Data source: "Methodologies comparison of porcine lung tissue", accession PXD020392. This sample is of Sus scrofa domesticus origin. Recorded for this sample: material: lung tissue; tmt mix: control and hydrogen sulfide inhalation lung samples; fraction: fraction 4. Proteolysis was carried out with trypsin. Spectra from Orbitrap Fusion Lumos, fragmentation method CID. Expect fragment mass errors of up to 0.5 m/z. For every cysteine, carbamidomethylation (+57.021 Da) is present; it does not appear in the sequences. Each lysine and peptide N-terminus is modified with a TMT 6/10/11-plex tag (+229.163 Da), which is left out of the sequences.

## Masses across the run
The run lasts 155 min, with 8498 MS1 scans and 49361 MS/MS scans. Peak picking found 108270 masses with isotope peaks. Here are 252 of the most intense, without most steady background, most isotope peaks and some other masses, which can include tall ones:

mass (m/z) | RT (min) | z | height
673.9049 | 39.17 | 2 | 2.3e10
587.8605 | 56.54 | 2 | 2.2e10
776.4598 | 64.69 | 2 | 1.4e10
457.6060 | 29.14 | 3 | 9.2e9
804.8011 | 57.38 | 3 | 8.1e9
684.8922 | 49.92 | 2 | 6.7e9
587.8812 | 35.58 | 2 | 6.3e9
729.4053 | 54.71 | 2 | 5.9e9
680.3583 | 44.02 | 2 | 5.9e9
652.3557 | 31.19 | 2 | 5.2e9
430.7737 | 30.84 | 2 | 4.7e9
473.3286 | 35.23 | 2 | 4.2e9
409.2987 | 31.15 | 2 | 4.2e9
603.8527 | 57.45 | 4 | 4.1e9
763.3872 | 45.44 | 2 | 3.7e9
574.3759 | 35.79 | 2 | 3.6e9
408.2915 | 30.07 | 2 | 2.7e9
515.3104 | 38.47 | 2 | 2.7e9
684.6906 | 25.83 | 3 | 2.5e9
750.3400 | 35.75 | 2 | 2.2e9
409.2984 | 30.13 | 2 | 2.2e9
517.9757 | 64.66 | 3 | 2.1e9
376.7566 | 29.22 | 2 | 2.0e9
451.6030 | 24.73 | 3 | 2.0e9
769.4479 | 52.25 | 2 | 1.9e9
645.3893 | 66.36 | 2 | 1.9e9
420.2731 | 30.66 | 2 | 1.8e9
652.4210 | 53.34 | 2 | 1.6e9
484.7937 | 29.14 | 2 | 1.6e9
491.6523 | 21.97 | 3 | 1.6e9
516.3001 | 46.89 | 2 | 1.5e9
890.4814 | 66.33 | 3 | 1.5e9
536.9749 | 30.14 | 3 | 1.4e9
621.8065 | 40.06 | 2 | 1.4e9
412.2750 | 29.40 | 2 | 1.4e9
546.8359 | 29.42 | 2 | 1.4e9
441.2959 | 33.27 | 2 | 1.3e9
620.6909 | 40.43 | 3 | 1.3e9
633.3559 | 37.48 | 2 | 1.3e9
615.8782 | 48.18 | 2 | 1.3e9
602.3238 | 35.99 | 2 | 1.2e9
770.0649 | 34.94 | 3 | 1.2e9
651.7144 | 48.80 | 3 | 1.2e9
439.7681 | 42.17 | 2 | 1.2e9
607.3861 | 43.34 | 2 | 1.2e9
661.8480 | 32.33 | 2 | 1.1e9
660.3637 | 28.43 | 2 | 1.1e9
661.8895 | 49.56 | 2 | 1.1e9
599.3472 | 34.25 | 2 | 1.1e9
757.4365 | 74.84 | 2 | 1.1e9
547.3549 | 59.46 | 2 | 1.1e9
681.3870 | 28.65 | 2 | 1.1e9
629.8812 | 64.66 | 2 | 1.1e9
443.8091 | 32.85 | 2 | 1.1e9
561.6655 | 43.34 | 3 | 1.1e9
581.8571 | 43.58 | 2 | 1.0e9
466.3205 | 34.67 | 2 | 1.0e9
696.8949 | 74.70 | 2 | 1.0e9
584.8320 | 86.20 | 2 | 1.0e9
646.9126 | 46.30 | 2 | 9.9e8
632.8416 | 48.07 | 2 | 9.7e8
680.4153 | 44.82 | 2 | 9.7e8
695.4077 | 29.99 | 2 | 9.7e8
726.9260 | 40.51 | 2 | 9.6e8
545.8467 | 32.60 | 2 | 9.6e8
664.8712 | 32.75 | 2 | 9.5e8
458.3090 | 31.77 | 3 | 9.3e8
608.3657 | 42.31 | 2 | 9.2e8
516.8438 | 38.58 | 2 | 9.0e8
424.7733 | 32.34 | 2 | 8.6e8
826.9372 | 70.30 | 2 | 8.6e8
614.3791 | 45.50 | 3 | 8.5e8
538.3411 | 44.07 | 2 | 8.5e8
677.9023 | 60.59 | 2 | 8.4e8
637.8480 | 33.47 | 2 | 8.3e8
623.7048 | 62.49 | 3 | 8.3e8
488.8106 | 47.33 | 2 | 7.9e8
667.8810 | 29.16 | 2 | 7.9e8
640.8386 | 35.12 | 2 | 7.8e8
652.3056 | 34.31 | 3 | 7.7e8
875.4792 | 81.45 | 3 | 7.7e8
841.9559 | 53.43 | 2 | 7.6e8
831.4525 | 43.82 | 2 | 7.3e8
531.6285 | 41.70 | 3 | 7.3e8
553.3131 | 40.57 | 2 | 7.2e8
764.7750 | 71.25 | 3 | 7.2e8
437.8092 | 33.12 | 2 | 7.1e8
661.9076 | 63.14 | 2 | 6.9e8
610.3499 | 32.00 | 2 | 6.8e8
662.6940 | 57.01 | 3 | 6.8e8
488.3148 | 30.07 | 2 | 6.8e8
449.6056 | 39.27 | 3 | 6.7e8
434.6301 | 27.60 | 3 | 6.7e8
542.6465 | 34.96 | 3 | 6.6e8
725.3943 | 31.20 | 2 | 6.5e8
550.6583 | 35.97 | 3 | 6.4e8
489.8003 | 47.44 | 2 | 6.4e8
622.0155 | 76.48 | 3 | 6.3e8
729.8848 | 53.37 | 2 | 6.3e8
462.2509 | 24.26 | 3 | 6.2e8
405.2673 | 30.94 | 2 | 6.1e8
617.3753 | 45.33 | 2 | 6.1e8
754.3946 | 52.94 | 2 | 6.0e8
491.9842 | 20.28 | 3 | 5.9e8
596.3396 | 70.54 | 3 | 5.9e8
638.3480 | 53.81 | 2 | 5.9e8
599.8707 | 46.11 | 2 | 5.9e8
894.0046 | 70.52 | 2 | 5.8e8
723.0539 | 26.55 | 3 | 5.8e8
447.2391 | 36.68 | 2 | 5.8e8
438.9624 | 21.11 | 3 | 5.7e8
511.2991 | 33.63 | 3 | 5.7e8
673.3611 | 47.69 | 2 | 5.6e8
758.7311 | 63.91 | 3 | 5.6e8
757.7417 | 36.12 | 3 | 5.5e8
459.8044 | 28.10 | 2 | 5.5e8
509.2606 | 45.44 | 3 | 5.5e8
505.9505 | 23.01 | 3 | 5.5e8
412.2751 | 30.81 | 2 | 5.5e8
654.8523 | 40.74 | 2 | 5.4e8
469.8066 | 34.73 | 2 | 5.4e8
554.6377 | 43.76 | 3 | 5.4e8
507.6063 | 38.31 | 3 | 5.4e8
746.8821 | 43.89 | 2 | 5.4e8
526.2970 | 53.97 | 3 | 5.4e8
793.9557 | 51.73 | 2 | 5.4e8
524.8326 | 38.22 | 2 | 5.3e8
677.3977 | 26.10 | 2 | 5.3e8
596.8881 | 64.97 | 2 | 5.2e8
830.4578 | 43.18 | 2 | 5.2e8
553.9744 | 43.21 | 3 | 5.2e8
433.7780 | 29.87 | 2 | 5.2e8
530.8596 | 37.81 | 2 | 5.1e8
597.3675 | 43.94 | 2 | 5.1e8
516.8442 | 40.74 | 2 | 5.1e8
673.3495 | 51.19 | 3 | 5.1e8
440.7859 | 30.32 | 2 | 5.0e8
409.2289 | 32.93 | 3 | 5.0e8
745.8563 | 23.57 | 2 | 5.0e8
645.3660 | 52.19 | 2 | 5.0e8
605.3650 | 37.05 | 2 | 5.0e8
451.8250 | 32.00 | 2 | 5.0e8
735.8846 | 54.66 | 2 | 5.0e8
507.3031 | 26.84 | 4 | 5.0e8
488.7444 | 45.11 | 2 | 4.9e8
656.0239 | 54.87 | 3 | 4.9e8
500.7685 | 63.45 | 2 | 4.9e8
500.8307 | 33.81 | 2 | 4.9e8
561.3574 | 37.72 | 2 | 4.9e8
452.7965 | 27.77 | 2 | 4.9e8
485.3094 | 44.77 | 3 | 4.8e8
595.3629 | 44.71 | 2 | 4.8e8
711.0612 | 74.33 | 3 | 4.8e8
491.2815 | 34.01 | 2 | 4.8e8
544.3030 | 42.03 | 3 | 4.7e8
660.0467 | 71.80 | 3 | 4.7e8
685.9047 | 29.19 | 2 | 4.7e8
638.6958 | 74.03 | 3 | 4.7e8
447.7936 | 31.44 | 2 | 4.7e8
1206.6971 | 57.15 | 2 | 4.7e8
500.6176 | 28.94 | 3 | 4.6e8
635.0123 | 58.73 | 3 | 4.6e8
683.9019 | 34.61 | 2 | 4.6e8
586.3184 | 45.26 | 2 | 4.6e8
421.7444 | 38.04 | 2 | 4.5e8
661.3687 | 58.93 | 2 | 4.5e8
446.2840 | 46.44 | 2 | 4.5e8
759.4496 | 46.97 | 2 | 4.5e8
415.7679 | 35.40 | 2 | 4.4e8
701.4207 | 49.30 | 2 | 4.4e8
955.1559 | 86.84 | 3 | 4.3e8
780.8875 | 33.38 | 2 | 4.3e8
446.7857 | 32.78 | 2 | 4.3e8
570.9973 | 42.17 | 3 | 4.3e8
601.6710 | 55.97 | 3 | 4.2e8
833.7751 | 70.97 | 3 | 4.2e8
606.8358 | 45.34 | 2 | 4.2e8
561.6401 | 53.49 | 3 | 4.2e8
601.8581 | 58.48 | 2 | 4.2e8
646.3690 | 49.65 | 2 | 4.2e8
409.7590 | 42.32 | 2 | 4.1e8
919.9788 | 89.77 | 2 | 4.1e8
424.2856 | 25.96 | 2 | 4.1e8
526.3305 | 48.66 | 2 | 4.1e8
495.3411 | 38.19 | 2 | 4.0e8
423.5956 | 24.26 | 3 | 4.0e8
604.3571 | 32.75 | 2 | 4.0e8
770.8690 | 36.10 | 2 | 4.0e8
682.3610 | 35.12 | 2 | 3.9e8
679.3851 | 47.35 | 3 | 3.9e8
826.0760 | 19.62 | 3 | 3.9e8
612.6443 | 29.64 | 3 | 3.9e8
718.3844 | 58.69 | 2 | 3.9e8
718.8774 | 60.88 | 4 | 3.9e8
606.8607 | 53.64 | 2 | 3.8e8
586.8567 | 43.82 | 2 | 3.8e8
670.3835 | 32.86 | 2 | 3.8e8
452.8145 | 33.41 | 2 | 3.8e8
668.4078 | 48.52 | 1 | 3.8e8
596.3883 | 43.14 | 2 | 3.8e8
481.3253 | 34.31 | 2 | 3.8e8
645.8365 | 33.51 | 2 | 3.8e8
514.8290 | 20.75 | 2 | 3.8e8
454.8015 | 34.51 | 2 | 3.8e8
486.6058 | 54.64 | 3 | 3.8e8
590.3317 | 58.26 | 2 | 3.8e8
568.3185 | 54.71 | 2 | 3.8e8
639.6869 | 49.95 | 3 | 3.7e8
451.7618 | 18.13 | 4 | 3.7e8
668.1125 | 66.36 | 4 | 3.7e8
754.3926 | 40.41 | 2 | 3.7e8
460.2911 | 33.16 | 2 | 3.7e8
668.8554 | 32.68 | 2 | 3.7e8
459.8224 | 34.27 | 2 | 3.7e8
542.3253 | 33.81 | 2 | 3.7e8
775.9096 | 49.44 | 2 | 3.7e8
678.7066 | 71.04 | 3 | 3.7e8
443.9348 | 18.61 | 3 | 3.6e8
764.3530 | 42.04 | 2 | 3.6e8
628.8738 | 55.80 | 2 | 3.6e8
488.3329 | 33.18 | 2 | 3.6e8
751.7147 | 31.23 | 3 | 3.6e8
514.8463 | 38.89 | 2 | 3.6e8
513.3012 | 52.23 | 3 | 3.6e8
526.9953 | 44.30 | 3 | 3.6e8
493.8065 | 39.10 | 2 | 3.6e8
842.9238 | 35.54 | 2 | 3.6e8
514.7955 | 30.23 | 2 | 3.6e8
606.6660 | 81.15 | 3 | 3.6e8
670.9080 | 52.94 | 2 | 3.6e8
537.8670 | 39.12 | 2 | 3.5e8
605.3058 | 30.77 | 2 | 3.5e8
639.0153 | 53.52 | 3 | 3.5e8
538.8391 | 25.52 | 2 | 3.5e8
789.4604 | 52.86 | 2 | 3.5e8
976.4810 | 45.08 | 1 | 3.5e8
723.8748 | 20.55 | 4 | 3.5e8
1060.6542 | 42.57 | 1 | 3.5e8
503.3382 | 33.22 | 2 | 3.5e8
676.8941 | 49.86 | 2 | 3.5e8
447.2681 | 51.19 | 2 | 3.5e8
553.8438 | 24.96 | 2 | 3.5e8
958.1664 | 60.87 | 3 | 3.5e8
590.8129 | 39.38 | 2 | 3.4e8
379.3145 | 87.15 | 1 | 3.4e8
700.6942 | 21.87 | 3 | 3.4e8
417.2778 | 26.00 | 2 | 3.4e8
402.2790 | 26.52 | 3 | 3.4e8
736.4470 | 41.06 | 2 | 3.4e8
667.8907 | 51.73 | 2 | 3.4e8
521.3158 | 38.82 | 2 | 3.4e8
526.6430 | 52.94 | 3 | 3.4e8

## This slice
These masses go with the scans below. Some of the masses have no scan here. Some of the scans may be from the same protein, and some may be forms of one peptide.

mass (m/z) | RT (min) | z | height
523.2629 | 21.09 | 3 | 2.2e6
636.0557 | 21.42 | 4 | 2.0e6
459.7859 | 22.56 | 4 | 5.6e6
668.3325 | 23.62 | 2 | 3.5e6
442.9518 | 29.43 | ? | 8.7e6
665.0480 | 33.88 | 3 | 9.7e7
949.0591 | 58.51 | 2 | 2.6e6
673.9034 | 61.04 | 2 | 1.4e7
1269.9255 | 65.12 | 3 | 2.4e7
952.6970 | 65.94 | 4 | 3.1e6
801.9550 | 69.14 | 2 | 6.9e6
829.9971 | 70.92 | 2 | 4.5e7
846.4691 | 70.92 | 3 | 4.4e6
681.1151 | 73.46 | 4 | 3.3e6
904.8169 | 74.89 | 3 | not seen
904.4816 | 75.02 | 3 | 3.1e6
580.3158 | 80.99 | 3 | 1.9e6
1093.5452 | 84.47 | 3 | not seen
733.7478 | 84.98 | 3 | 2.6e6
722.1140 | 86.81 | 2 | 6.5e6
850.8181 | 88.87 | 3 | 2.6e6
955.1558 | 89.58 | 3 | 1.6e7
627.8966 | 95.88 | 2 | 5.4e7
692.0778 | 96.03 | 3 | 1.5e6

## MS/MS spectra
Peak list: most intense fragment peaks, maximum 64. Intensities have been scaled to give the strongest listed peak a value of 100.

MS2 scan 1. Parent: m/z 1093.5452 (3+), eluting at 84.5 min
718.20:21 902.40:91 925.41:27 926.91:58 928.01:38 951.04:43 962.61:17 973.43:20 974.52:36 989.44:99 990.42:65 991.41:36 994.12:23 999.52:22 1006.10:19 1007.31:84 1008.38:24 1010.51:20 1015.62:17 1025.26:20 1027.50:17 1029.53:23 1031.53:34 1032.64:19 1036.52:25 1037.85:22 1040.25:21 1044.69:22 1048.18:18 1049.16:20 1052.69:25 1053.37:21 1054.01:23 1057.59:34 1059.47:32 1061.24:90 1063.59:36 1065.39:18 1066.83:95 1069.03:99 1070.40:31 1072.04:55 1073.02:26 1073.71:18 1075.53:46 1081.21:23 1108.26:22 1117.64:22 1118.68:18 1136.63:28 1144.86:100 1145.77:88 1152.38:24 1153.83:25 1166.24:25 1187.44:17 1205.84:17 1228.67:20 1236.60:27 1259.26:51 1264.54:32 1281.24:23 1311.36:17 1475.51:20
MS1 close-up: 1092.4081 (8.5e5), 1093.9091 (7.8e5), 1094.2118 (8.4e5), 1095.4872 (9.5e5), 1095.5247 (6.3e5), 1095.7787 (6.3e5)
What each peak is: nothing assigned
Candidate sequences: not identified

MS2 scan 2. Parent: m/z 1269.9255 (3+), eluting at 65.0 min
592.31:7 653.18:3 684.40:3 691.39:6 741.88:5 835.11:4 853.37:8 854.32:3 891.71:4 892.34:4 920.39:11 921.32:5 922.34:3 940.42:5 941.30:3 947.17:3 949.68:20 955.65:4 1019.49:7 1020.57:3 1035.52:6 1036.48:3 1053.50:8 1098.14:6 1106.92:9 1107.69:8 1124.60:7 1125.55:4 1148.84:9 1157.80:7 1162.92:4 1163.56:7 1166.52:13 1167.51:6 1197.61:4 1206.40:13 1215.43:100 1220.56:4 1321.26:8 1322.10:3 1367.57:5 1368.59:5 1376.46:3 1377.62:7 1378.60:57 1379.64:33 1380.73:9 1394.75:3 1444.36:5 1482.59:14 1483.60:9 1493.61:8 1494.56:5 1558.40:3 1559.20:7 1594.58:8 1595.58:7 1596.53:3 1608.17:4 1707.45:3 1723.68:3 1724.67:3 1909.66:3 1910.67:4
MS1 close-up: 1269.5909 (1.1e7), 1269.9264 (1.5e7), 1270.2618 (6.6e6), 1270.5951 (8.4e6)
What each peak is: 592.31 is y3 +SEK, 691.39 is y4 +V, 920.39 is y6 +ND, 1019.49 is y7 +V, 1166.52 is y8 +F, 1378.60 is y10 +PD, 1493.61 is y11 +D, 1594.58 is y12 +T, 1723.68 is y13 +E, 1909.66 is y14 +W, 1162.92 is y19++, 1220.56 is y20++ +D, 1377.62 is y23++ +AQD, 653.18 is b5, 853.37 is b7 +TV, 940.42 is b8 +S, 1053.50 is b9 +I, 1124.60 is b10 +A, 1367.57 is b12 +QD, 684.40 is b12++, 1482.59 is b13 +D, 741.88 is b13++, 949.68 is b18++, 1106.92 is b20++ +WE, 1215.43 is b22++ +TD, 1321.26 is b24++ +PD, 1394.75 is b25++ +F, 1608.17 is b29++, 1368.59 is y23-H2O++, 1035.52 is b9-H2O, 1148.84 is b21-H2O++ or b21-NH3++, 1206.40 is b22-NH3++ or b22-H2O++, 854.32 is b7 M+1, 921.32 is y6 M+1, 941.30 is b8 M+1, 1020.57 is y7 M+1, 1036.48 is b9-H2O M+1, 1125.55 is b10 M+1, 1167.51 is y8 M+1, 1379.64 is y10 M+1, 1483.60 is b13 M+1, 1494.56 is y11 M+1, 1595.58 is y12 M+1, 1724.67 is y13 M+1, 1910.67 is y14 M+1
Candidate sequences: {"ASAGHTVSIAQDDGGADDWETDPDFVNDVSEK at M+1": "firm, 99%"}

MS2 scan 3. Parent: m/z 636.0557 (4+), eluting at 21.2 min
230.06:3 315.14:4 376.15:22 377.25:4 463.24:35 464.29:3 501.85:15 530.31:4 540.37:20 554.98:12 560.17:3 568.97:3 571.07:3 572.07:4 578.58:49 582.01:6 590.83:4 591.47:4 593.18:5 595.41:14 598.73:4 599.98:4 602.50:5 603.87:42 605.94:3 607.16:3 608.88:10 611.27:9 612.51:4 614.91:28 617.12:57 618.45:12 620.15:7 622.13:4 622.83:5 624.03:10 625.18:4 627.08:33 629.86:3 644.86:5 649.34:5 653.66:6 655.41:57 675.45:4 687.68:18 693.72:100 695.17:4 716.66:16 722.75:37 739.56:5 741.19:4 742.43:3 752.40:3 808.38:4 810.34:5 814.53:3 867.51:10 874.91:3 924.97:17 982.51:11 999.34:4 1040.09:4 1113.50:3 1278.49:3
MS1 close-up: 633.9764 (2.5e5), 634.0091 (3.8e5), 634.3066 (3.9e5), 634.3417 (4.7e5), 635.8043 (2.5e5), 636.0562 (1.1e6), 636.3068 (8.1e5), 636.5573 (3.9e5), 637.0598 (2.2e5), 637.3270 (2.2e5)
What each peak is: 376.15 is y1 +K, 463.24 is y2 +S, 578.58 is y3 +D, 808.38 is y5 +DD, 695.17 is b7++, 752.40 is b8++ +D, 540.37 is b9+++ +D, 867.51 is b10++ +D, 924.97 is b11++ +D, 617.12 is b11+++, 982.51 is b12++ +D, 655.41 is b12+++, 1040.09 is b13++ +D, 722.75 is b14+++ +S, 675.45 is y4-H2O, 693.72 is y4 or b13+++, 377.25 is y1 M+1, 464.29 is y2 M+1
Candidate sequences: {"RKEEEEEDDDDDDSK": "firm, 99%"}

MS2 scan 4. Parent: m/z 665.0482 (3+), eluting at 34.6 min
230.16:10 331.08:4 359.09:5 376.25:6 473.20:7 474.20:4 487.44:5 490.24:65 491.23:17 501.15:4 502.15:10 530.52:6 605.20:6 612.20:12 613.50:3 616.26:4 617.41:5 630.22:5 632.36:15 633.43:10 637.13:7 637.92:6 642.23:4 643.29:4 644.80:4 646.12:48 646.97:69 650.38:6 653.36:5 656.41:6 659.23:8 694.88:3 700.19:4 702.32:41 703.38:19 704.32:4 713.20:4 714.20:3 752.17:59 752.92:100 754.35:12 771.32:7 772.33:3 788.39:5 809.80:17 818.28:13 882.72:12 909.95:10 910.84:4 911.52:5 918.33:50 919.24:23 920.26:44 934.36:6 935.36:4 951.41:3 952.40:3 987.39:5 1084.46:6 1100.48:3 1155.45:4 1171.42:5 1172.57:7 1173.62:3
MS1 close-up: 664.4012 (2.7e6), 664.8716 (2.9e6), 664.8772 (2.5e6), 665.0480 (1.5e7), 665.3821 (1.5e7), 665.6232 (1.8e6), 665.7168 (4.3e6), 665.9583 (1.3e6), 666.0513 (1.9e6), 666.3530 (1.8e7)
What each peak is: 376.25 is y1 +K, 490.24 is y2 +N, 605.20 is y3 +N(deam), 702.32 is y4 +P, 530.52 is y5++ +K, 612.20 is y6++ +Y, 818.28 is y10++, 771.32 is b5, 934.36 is b6 +Y, 646.12 is b7++ +K, 694.88 is b8++ +P, 752.17 is b9++ +N(deam), 809.80 is b10++ +N, 473.20 is y2-NH3, 331.08 is a1, 754.35 is y9++ or b5-NH3, 659.23 is parent-H2O+++, 491.23 is y2 M+1, 703.38 is y4 M+1, 772.33 is b5 M+1, 935.36 is b6 M+1
Candidate sequences: {"EQGNIYKPN(deam)NK": "fair, 75%", "EQGNIYKPNN(deam)K": "speculative, 20%"}
Positional isomers that this scan does not fully resolve.

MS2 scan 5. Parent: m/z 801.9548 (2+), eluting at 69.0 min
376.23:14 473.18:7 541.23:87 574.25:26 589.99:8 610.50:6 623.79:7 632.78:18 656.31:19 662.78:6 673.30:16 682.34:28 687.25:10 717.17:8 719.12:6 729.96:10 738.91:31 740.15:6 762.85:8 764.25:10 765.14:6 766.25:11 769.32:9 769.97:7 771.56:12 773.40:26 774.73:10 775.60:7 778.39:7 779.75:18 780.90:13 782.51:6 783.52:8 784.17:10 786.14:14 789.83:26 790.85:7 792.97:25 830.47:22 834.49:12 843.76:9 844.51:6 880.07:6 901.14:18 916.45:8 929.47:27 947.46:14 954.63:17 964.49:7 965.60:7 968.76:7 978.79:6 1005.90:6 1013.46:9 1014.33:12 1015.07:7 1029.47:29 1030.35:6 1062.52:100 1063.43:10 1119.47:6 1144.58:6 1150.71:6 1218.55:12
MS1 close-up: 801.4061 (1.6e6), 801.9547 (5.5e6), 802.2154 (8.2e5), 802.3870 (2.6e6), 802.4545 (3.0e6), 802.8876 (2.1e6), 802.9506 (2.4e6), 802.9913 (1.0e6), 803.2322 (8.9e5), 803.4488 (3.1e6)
What each peak is: 541.23 is y5, 656.31 is y6 +N(deam), 769.32 is y7 +L, 916.45 is y8 +F, 1029.47 is y9 +L, 1144.58 is y10 +D, 574.25 is b3 +TQD, 687.25 is b4 +L, 834.49 is b5 +F, 947.46 is b6 +L, 1062.52 is b7 +N(deam), 1119.47 is b8 +G, 1218.55 is b9 +V, 929.47 is b6-H2O, 792.97 is parent-H2O++, 1030.35 is y9 M+1, 1063.43 is b7 M+1
Candidate sequences: {"TQDLFLN(deam)GVPLR": "firm, 99%"}

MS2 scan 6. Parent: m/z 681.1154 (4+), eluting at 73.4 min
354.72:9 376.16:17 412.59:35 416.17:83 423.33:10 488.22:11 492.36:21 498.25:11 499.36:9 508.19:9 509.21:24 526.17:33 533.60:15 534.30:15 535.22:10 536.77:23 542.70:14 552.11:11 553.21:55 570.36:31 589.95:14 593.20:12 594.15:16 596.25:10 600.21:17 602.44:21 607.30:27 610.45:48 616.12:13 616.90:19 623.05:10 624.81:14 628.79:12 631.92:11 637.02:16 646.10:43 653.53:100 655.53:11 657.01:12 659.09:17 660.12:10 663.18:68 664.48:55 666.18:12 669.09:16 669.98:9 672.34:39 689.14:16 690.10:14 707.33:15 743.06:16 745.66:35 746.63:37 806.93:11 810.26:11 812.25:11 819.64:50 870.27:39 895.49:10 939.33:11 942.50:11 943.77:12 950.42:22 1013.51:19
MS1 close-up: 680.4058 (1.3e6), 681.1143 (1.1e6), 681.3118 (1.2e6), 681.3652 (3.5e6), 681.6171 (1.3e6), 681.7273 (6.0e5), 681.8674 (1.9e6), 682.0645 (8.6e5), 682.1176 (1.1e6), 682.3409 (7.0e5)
What each peak is: 610.45 is y9++, 646.10 is y10++ +A, 819.64 is y13++ +FLS, 870.27 is y14++ +T, 672.34 is y16+++ +DC, 354.72 is b4++, 412.59 is b5++ +D, 492.36 is b6++ +C
Candidate sequences: {"ILHDDCTFLSAFGAVSKPER": "firm, 99%"}

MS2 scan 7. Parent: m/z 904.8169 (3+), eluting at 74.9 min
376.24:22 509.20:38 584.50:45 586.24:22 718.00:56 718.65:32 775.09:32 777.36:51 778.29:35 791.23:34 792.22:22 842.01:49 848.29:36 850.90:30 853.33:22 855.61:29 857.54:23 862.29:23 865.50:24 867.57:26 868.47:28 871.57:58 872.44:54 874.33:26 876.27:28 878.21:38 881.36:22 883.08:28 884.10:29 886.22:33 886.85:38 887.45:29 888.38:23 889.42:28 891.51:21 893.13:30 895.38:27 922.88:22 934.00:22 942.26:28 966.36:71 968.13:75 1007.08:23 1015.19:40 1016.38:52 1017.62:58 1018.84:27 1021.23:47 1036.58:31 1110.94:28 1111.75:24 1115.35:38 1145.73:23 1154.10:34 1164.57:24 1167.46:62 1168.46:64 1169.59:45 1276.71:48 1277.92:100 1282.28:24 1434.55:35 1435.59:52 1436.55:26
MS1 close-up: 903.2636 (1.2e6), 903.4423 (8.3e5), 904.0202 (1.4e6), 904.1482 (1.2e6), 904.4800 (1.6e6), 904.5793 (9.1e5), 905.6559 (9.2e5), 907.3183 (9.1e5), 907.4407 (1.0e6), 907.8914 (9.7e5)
What each peak is: 942.26 is y8, 1167.46 is y10 +PQ, 1434.55 is y13 +PGL, 718.00 is y13++, 848.29 is y15++ +FL, 777.36 is b5, 874.33 is b6 +P, 1016.38 is b8 +AA, 1276.71 is b10 +FL
Candidate sequences: {"IVYGDPAAFLPGLPQQGVVHCSR at M+2": "fair, 65%"}

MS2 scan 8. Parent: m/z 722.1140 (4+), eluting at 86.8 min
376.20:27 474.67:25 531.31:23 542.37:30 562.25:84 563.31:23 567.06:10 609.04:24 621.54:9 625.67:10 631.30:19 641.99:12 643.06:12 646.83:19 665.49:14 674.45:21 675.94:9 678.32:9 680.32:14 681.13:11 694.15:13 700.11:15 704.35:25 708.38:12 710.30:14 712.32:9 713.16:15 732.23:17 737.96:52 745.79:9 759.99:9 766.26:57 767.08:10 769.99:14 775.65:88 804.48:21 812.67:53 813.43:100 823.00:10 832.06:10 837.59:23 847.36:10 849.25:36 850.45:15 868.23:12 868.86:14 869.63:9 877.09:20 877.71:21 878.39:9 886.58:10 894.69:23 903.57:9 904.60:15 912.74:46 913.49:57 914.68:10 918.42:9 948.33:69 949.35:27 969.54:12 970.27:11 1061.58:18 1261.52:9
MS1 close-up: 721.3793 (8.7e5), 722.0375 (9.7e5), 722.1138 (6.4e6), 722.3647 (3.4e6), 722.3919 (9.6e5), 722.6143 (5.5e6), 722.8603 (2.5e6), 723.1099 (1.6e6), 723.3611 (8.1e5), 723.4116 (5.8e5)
What each peak is: 376.20 is y1 +K, 562.25 is y2 +W, 732.23 is y4 +GI, 700.11 is y10++, 812.67 is y12++ +PE, 542.37 is y12+++, 877.71 is y13++ +E, 912.74 is y14++ +A, 969.54 is y15++ +I, 646.83 is y15+++, 849.25 is b5, 948.33 is b6 +V, 1061.58 is b7 +I, 1261.52 is b9 +AE, 563.31 is y2 M+1, 949.35 is b6 M+1
Candidate sequences: {"IDFEDVIAEPEGTHSFDGIWK with a sodium ion in place of a proton (+21.982 Da) (unlocalised)": "good, 90%"}

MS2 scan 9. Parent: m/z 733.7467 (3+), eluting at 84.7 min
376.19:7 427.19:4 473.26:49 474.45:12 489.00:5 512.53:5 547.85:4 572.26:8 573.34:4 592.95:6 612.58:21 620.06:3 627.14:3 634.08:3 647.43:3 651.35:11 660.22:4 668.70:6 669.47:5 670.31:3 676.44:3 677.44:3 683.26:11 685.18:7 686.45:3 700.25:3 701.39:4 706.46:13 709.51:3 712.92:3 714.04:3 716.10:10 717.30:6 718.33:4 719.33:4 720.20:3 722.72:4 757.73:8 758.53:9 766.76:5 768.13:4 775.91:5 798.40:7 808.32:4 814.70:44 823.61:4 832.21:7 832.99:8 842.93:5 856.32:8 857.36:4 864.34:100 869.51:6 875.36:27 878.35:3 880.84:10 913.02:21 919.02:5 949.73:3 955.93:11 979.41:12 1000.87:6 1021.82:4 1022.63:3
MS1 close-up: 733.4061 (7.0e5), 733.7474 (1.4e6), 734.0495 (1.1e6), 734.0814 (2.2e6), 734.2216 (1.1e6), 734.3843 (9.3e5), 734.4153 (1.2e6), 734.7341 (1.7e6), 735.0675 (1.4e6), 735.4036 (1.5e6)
What each peak is: 376.19 is y1 +K, 473.26 is y2 +P, 572.26 is y3 +V, 701.39 is y10++, 798.40 is b6, 757.73 is b12++, 814.70 is b13++ +L, 864.34 is b14++ +V, 474.45 is y2 M+1, 573.34 is y3 M+1
Candidate sequences: {"SVAPDVPEDLDFLVPK": "good, 90%"}

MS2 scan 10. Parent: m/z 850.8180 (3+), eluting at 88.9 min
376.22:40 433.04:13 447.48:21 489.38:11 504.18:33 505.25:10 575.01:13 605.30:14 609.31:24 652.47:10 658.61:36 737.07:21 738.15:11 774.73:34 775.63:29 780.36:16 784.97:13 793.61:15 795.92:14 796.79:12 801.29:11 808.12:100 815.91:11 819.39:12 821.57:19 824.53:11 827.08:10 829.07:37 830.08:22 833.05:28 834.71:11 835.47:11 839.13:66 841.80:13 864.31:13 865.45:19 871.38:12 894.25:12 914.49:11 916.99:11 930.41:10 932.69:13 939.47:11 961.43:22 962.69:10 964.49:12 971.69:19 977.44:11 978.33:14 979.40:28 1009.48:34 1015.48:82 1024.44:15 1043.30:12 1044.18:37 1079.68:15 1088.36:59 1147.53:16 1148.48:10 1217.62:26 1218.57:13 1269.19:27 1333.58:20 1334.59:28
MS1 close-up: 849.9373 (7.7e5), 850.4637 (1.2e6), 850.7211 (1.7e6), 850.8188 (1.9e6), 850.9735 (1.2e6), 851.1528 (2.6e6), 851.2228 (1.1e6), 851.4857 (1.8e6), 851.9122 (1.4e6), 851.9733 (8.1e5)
What each peak is: 376.22 is y1 +K, 504.18 is y3 +GA, 605.30 is y4 +T, 1217.62 is y10, 609.31 is y10++, 977.44 is b7, 1147.53 is b9 +GI, 1333.58 is b11 +SV, 829.07 is b14++ +PLI, 1088.36 is b20++, 964.49 is b17-H2O++, 658.61 is y11++ or b11-H2O++, 505.25 is y3 M+1, 1148.48 is b9 M+1, 1218.57 is y10 M+1
Candidate sequences: {"VTGEDVFGISVPLITSTTGAK": "firm, 99%"}

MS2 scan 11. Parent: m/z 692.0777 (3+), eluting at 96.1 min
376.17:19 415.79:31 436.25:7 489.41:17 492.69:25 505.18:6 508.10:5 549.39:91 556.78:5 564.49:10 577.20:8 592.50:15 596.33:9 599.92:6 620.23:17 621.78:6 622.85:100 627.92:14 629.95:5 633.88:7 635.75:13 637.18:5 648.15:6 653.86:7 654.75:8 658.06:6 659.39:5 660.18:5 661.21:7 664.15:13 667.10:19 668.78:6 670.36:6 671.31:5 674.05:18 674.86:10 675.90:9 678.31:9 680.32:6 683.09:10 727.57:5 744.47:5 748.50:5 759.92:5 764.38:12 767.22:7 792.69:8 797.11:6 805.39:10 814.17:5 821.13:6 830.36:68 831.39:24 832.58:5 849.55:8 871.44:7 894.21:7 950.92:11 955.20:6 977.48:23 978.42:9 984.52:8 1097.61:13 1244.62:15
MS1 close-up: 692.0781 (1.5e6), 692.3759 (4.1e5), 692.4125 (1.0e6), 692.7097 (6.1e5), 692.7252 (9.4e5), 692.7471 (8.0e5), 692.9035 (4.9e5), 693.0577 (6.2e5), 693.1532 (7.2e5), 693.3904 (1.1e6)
What each peak is: 376.17 is y1 +K, 505.18 is y2 +E, 620.23 is y3 +D, 830.36 is y5 +PI, 415.79 is y5++, 977.48 is y6 +F, 489.41 is y6++, 680.32 is y10++, 871.44 is b7, 436.25 is b7++, 984.52 is b8 +L, 492.69 is b8++, 1097.61 is b9 +L, 549.39 is b9++, 1244.62 is b10 +F, 622.85 is b10++, 831.39 is y5 M+1, 978.42 is y6 M+1
Candidate sequences: {"DLSLGGVLLFPIDEK": "firm, 99%"}

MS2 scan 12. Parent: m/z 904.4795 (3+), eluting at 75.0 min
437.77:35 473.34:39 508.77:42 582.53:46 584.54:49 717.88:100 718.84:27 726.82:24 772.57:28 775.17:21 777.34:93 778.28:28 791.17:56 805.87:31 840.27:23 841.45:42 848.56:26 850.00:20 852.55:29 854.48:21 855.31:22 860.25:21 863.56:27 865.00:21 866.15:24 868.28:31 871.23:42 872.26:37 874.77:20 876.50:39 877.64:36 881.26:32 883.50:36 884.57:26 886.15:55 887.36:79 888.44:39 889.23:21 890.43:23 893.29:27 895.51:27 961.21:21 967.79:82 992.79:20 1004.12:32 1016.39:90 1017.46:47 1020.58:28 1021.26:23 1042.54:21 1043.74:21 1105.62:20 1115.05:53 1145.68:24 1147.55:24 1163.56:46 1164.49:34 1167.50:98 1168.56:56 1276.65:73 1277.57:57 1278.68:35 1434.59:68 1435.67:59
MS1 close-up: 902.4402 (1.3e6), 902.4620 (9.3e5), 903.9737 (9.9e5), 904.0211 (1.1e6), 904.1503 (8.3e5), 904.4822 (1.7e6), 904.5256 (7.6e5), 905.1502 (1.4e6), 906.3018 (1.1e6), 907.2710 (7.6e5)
What each peak is: 775.17 is y14++, 848.56 is y15++ +F, 967.79 is y18++ +PAA, 777.34 is b5, 1163.56 is b9, 1276.65 is b10 +L, 772.57 is b13++ +PGL, 1145.68 is b20++, 778.28 is b5 M+1, 1164.49 is b9 M+1, 1277.57 is b10 M+1
Candidate sequences: {"IVYGDPAAFLPGLPQQ(deam)GVVHCSR": "speculative, 30%", "IVYGDPAAFLPGLPQQGVVHCSR at M+1": "speculative, 30%", "IVYGDPAAFLPGLPQ(deam)QGVVHCSR": "speculative, 25%"}

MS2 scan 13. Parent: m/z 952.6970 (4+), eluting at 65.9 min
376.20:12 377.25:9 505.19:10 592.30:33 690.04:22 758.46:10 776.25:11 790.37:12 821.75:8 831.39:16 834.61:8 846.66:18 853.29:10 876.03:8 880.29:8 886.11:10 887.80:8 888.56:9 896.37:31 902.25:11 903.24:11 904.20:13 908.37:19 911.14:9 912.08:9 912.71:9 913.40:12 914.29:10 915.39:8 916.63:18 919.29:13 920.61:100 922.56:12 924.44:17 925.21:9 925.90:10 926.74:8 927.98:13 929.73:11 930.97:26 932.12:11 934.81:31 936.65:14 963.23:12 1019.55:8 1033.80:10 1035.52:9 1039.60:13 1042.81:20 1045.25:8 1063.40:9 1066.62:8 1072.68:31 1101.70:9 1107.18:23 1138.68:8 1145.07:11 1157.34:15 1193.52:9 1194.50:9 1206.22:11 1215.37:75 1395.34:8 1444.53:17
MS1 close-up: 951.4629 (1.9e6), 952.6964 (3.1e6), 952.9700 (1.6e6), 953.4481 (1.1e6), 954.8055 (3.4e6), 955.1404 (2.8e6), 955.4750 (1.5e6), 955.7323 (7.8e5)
What each peak is: 376.20 is y1 +K, 505.19 is y2 +E, 592.30 is y3 +S, 920.61 is y6 +NDV, 1019.55 is y7 +V, 690.04 is y10++ +PDF, 853.29 is b7, 834.61 is b16++, 1042.81 is b19++ +DDW, 1107.18 is b20++ +E, 1215.37 is b22++ +TD, 1444.53 is b26++, 922.56 is b8-H2O, 1035.52 is b9-H2O, 1206.22 is b22-H2O++
Candidate sequences: {"ASAGHTVSIAQDDGGADDWETDPDFVNDVSEK at M+1": "good, 90%"}

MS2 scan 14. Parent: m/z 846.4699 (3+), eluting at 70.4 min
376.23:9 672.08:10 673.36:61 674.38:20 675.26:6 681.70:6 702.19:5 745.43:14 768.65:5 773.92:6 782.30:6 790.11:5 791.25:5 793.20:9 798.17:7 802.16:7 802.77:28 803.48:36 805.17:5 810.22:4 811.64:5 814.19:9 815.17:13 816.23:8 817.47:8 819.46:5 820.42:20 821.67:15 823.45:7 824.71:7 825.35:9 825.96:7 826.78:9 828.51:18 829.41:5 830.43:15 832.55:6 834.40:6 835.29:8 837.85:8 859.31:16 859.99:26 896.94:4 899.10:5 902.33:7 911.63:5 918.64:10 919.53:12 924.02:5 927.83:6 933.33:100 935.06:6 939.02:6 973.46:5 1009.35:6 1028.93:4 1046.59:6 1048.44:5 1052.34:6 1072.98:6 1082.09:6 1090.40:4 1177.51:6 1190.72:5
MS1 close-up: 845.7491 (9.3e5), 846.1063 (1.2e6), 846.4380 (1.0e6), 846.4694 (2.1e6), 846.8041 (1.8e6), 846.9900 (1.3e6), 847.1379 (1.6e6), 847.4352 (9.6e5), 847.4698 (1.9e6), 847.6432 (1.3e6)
What each peak is: 376.23 is y1 +K, 673.36 is y4 +PTV, 820.42 is y5 +F, 1048.44 is y7 +DL, 1177.51 is y8 +E, 918.64 is y14++, 745.43 is b9++, 802.77 is b10++ +D, 859.31 is b11++ +L, 672.08 is b8-H2O++, 933.33 is y6 or b12++
Candidate sequences: {"KDEEEGTIEDLFPTVK": "good, 90%"}

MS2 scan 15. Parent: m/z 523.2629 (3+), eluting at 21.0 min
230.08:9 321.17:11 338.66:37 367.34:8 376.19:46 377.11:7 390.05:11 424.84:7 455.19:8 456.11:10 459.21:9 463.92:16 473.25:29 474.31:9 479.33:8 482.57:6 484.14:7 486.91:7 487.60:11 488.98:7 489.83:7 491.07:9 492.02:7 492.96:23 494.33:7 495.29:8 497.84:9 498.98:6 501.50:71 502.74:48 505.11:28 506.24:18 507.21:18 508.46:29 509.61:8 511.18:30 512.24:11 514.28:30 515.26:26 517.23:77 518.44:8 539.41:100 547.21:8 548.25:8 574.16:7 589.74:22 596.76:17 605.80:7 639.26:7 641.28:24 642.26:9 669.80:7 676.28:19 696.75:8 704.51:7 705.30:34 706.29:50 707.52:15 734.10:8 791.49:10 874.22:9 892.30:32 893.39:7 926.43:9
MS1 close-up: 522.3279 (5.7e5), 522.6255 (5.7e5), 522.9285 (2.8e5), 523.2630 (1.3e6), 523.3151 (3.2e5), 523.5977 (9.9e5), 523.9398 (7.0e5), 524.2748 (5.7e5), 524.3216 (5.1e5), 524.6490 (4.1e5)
What each peak is: 376.19 is y1 +K, 539.41 is y2 +Y, 676.28 is y3 +H, 338.66 is y3++, 497.84 is y6++ +CGT, 589.74 is y8++ +PS, 390.05 is b1 +C, 574.16 is b3 +PS, 734.10 is b4 +C, 892.30 is b6 +GT, 596.76 is b8++ +HY, 459.21 is a2, 517.23 is parent-H2O+++, 377.11 is y1 M+1, 893.39 is b6 M+1
Candidate sequences: {"CPSCGTHYK": "firm, 99%"}

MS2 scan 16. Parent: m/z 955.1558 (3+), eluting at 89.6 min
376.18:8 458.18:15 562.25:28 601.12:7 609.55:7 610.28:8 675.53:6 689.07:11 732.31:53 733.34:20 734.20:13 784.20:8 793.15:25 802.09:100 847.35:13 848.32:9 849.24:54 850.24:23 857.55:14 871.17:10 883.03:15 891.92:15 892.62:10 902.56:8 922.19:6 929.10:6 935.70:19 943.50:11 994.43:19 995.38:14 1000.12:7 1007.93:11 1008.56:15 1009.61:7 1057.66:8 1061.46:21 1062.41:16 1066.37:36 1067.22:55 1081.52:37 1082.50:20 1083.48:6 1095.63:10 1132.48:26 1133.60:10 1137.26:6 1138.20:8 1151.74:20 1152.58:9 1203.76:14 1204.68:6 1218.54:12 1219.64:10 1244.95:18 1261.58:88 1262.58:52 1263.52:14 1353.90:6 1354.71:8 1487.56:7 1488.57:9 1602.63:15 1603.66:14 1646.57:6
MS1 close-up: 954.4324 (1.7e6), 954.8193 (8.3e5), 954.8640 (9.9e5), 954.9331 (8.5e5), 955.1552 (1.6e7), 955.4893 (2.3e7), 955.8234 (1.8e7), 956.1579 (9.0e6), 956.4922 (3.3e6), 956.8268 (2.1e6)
Compared with scan 8, this peptide measures about 21.98 Da lighter. The peaks in common include scan 8's b5, b7, b9, y1, y2 and y4. Shifted by that mass, divided by the ion's charge: that scan's y10++ to 689.07, y12++ to 802.09.
What each peak is: 376.18 is y1 +K, 562.25 is y2 +W, 675.53 is y3 +I, 732.31 is y4 +G, 847.35 is y5 +D, 994.43 is y6 +F, 1081.52 is y7 +S, 1218.54 is y8 +H, 610.28 is y8++, 689.07 is y10++ +GT, 1602.63 is y12 +PE, 802.09 is y12++, 1007.93 is y16++, 1203.76 is y19++ +FED, 458.18 is b2 +ID, 849.24 is b5 +FED, 1061.46 is b7 +VI, 1132.48 is b8 +A, 1261.58 is b9 +E, 1487.56 is b11 +PE, 891.92 is b14++ +GTH, 935.70 is b15++ +S, 1066.37 is b17++ +FD, 1151.74 is b19++ +GI, 1244.95 is b20++ +W, 857.55 is y13-H2O++, 883.03 is b14-H2O++, 1000.12 is b16-H2O++, 733.34 is y4 M+1, 848.32 is y5 M+1, 850.24 is b5 M+1, 995.38 is y6 M+1, 1062.41 is b7 M+1, 1082.50 is y7 M+1, 1133.60 is b8 M+1, 1219.64 is y8 M+1, 1262.58 is b9 M+1, 1603.66 is y12 M+1
Candidate sequences: {"IDFEDVIAEPEGTHSFDGIWK": "firm, 99%"}

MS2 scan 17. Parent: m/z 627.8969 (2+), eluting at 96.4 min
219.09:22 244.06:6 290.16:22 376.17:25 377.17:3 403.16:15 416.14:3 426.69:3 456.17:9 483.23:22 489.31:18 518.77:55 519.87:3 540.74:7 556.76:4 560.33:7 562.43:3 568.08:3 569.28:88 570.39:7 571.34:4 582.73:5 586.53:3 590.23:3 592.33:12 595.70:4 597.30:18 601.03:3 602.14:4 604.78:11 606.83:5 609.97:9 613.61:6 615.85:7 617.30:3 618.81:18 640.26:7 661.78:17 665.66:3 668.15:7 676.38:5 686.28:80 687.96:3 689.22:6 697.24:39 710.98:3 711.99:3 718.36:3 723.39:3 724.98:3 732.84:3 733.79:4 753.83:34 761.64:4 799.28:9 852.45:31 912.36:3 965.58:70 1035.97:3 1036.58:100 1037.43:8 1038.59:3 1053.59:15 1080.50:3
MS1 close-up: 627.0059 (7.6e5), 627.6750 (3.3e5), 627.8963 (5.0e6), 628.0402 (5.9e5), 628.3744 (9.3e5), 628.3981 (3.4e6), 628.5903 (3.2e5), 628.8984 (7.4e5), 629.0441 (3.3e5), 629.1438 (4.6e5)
What each peak is: nothing assigned
Candidate sequences: not identified

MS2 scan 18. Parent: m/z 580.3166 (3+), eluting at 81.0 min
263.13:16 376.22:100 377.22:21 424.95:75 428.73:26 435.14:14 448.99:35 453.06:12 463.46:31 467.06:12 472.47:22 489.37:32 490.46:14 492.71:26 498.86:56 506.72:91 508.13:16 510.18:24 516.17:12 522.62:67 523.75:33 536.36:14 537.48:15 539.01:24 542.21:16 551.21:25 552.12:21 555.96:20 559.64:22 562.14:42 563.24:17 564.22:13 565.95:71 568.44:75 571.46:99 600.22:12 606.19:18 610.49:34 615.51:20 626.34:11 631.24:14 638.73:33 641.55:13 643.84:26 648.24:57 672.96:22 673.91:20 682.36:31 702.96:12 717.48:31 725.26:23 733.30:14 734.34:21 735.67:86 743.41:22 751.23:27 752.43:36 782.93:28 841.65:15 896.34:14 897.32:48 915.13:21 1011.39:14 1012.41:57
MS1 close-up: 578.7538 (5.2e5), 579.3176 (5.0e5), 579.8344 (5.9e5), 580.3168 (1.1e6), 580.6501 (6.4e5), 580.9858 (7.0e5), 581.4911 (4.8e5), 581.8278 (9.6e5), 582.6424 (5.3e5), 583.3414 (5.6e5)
What each peak is: 453.06 is y3 +FMR, 510.18 is y4 +G, 725.26 is y6 +SQ, 498.86 is y9++ +LSA, 743.41 is b5, 472.47 is b7++ +LS, 508.13 is b8++ +A, 615.51 is b10++ +SQ, 643.84 is b11++ +G, 717.48 is b12++ +F, 782.93 is b13++ +M, 435.14 is y3-H2O, 626.34 is b4-H2O, 463.46 is b7-H2O++
Candidate sequences: {"VVTDVLSASQGFMR": "good, 90%"}

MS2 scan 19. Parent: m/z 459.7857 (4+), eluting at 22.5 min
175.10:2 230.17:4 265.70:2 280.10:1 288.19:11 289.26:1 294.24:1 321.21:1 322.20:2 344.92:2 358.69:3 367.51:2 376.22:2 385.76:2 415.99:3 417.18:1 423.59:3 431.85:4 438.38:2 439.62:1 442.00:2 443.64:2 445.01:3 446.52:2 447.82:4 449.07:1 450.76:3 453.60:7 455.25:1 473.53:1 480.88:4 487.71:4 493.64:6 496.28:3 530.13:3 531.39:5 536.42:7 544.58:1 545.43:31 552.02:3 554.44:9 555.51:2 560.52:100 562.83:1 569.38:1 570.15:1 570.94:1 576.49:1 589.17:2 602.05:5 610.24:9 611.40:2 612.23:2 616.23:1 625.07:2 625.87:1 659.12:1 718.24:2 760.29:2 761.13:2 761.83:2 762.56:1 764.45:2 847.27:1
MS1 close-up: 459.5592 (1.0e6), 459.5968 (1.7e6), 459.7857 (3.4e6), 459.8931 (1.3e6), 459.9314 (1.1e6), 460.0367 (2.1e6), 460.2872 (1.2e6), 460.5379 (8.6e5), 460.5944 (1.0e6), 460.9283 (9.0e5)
What each peak is: 431.85 is y3++ +EKK, 496.28 is y4++ +E, 560.52 is y5++ +E
Candidate sequences: {"KEEEEKK": "firm, 98%"}

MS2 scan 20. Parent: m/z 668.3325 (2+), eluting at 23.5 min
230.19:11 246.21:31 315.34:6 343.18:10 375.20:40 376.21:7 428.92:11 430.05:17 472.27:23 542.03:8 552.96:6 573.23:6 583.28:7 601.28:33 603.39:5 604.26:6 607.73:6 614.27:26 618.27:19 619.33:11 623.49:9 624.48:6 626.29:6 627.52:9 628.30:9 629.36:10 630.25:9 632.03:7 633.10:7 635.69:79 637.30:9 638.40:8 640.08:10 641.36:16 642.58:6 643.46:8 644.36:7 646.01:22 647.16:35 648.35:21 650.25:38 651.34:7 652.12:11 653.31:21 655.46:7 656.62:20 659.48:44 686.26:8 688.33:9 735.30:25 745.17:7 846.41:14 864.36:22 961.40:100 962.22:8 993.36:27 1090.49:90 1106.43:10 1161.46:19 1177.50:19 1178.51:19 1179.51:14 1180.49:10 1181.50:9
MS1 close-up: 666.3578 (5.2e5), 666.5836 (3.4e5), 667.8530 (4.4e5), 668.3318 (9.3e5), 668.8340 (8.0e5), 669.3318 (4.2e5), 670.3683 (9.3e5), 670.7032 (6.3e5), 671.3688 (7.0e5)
What each peak is: 246.21 is y2 +AR, 375.20 is y3 +E, 735.30 is y7, 864.36 is y8 +E, 993.36 is y9 +E, 343.18 is b1 +I, 472.27 is b2 +E, 601.28 is b3 +E, 688.33 is b4 +S, 846.41 is b6 +GT, 961.40 is b7 +D, 1090.49 is b8 +E, 1161.46 is b9 +A, 583.28 is b3-H2O, 315.34 is a1, 659.48 is parent-H2O++, 376.21 is y3 M+1, 962.22 is b7 M+1
Candidate sequences: {"IEESGTDEAR": "firm, 99%"}

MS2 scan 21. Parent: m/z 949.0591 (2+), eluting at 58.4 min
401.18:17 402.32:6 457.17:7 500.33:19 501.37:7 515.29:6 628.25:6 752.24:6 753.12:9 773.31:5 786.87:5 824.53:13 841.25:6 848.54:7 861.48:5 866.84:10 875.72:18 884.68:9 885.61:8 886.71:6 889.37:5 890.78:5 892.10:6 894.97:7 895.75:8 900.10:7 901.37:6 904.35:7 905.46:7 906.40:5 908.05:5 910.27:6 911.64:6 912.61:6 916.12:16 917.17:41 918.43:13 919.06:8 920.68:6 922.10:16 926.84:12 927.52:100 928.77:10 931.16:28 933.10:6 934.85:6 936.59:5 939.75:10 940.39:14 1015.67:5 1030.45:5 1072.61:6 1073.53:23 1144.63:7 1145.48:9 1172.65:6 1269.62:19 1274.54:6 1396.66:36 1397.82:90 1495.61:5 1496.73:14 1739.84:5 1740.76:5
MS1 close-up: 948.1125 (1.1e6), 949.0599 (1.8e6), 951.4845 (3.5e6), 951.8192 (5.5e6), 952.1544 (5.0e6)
What each peak is: nothing assigned
Candidate sequences: none found

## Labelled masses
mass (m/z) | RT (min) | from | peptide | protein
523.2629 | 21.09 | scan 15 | CPSCGTHYK | COX5B
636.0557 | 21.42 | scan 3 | RKEEEEEDDDDDDSK | CHD4
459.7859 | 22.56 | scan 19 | KEEEEKK | CHD4
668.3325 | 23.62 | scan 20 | IEESGTDEAR | SMARCC2
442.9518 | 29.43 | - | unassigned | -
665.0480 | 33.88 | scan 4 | EQGNIYKPN(deam)NK (site uncertain) | CAV1
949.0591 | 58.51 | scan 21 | unassigned | -
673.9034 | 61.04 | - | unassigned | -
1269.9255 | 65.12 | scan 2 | ASAGHTVSIAQDDGGADDWETDPDFVNDVSEK at M+1 | CTTN
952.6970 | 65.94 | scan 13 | ASAGHTVSIAQDDGGADDWETDPDFVNDVSEK at M+1 | CTTN
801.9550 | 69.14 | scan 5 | TQDLFLN(deam)GVPLR | E3 ubiquitin-protein ligase RNF213 (A0A8D1MAW5)
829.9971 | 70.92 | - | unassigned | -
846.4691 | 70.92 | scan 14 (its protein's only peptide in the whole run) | KDEEEGTIEDLFPTVK | XRCC5 (rests on one peptide)
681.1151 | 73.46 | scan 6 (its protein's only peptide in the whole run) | ILHDDCTFLSAFGAVSKPER | ERP44 (rests on one peptide)
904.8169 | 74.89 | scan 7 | IVYGDPAAFLPGLPQQGVVHCSR at M+2 (uncertain) | E3 ubiquitin-protein ligase RNF213 (A0A8D1MAW5), if the peptide is right
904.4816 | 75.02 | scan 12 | IVYGDPAAFLPGLPQQ(deam)GVVHCSR (modification uncertain) | E3 ubiquitin-protein ligase RNF213 (A0A8D1MAW5)
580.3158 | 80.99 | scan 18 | VVTDVLSASQGFMR | E3 ubiquitin-protein ligase RNF213 (A0A8D1MAW5)
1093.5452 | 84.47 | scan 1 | unassigned | -
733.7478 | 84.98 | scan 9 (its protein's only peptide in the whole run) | SVAPDVPEDLDFLVPK | ZNF638 (rests on one peptide)
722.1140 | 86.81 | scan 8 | IDFEDVIAEPEGTHSFDGIWK with a sodium ion in place of a proton (+21.982 Da); the site is not settled | CAV1
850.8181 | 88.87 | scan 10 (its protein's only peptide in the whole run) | VTGEDVFGISVPLITSTTGAK | YARS2 (rests on one peptide)
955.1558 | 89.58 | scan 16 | IDFEDVIAEPEGTHSFDGIWK | CAV1
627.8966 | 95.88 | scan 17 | unassigned | -
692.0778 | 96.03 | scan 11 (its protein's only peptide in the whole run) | DLSLGGVLLFPIDEK | CHD1L (rests on one peptide)

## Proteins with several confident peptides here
- Scans 3 and 19: 2 peptides of Chromodomain-helicase-DNA-binding protein 4 (CHD4, A0A8D0WRT5). These scans cover residues 163-177 and 1695-1701 of its 1943 residues.
- Scans 4, 8 and 16: 2 peptides of Caveolin-1 (CAV1, Q6RVA9). These scans cover residues 20-30 and 66-86 of its 178 residues.
- Scans 5, 12 and 18: 3 peptides of E3 ubiquitin-protein ligase RNF213 (A0A8D1MAW5). These scans cover residues 2670-2683, 2778-2789 and 4811-4833 of its 5299 residues. Scan 7 may belong here too.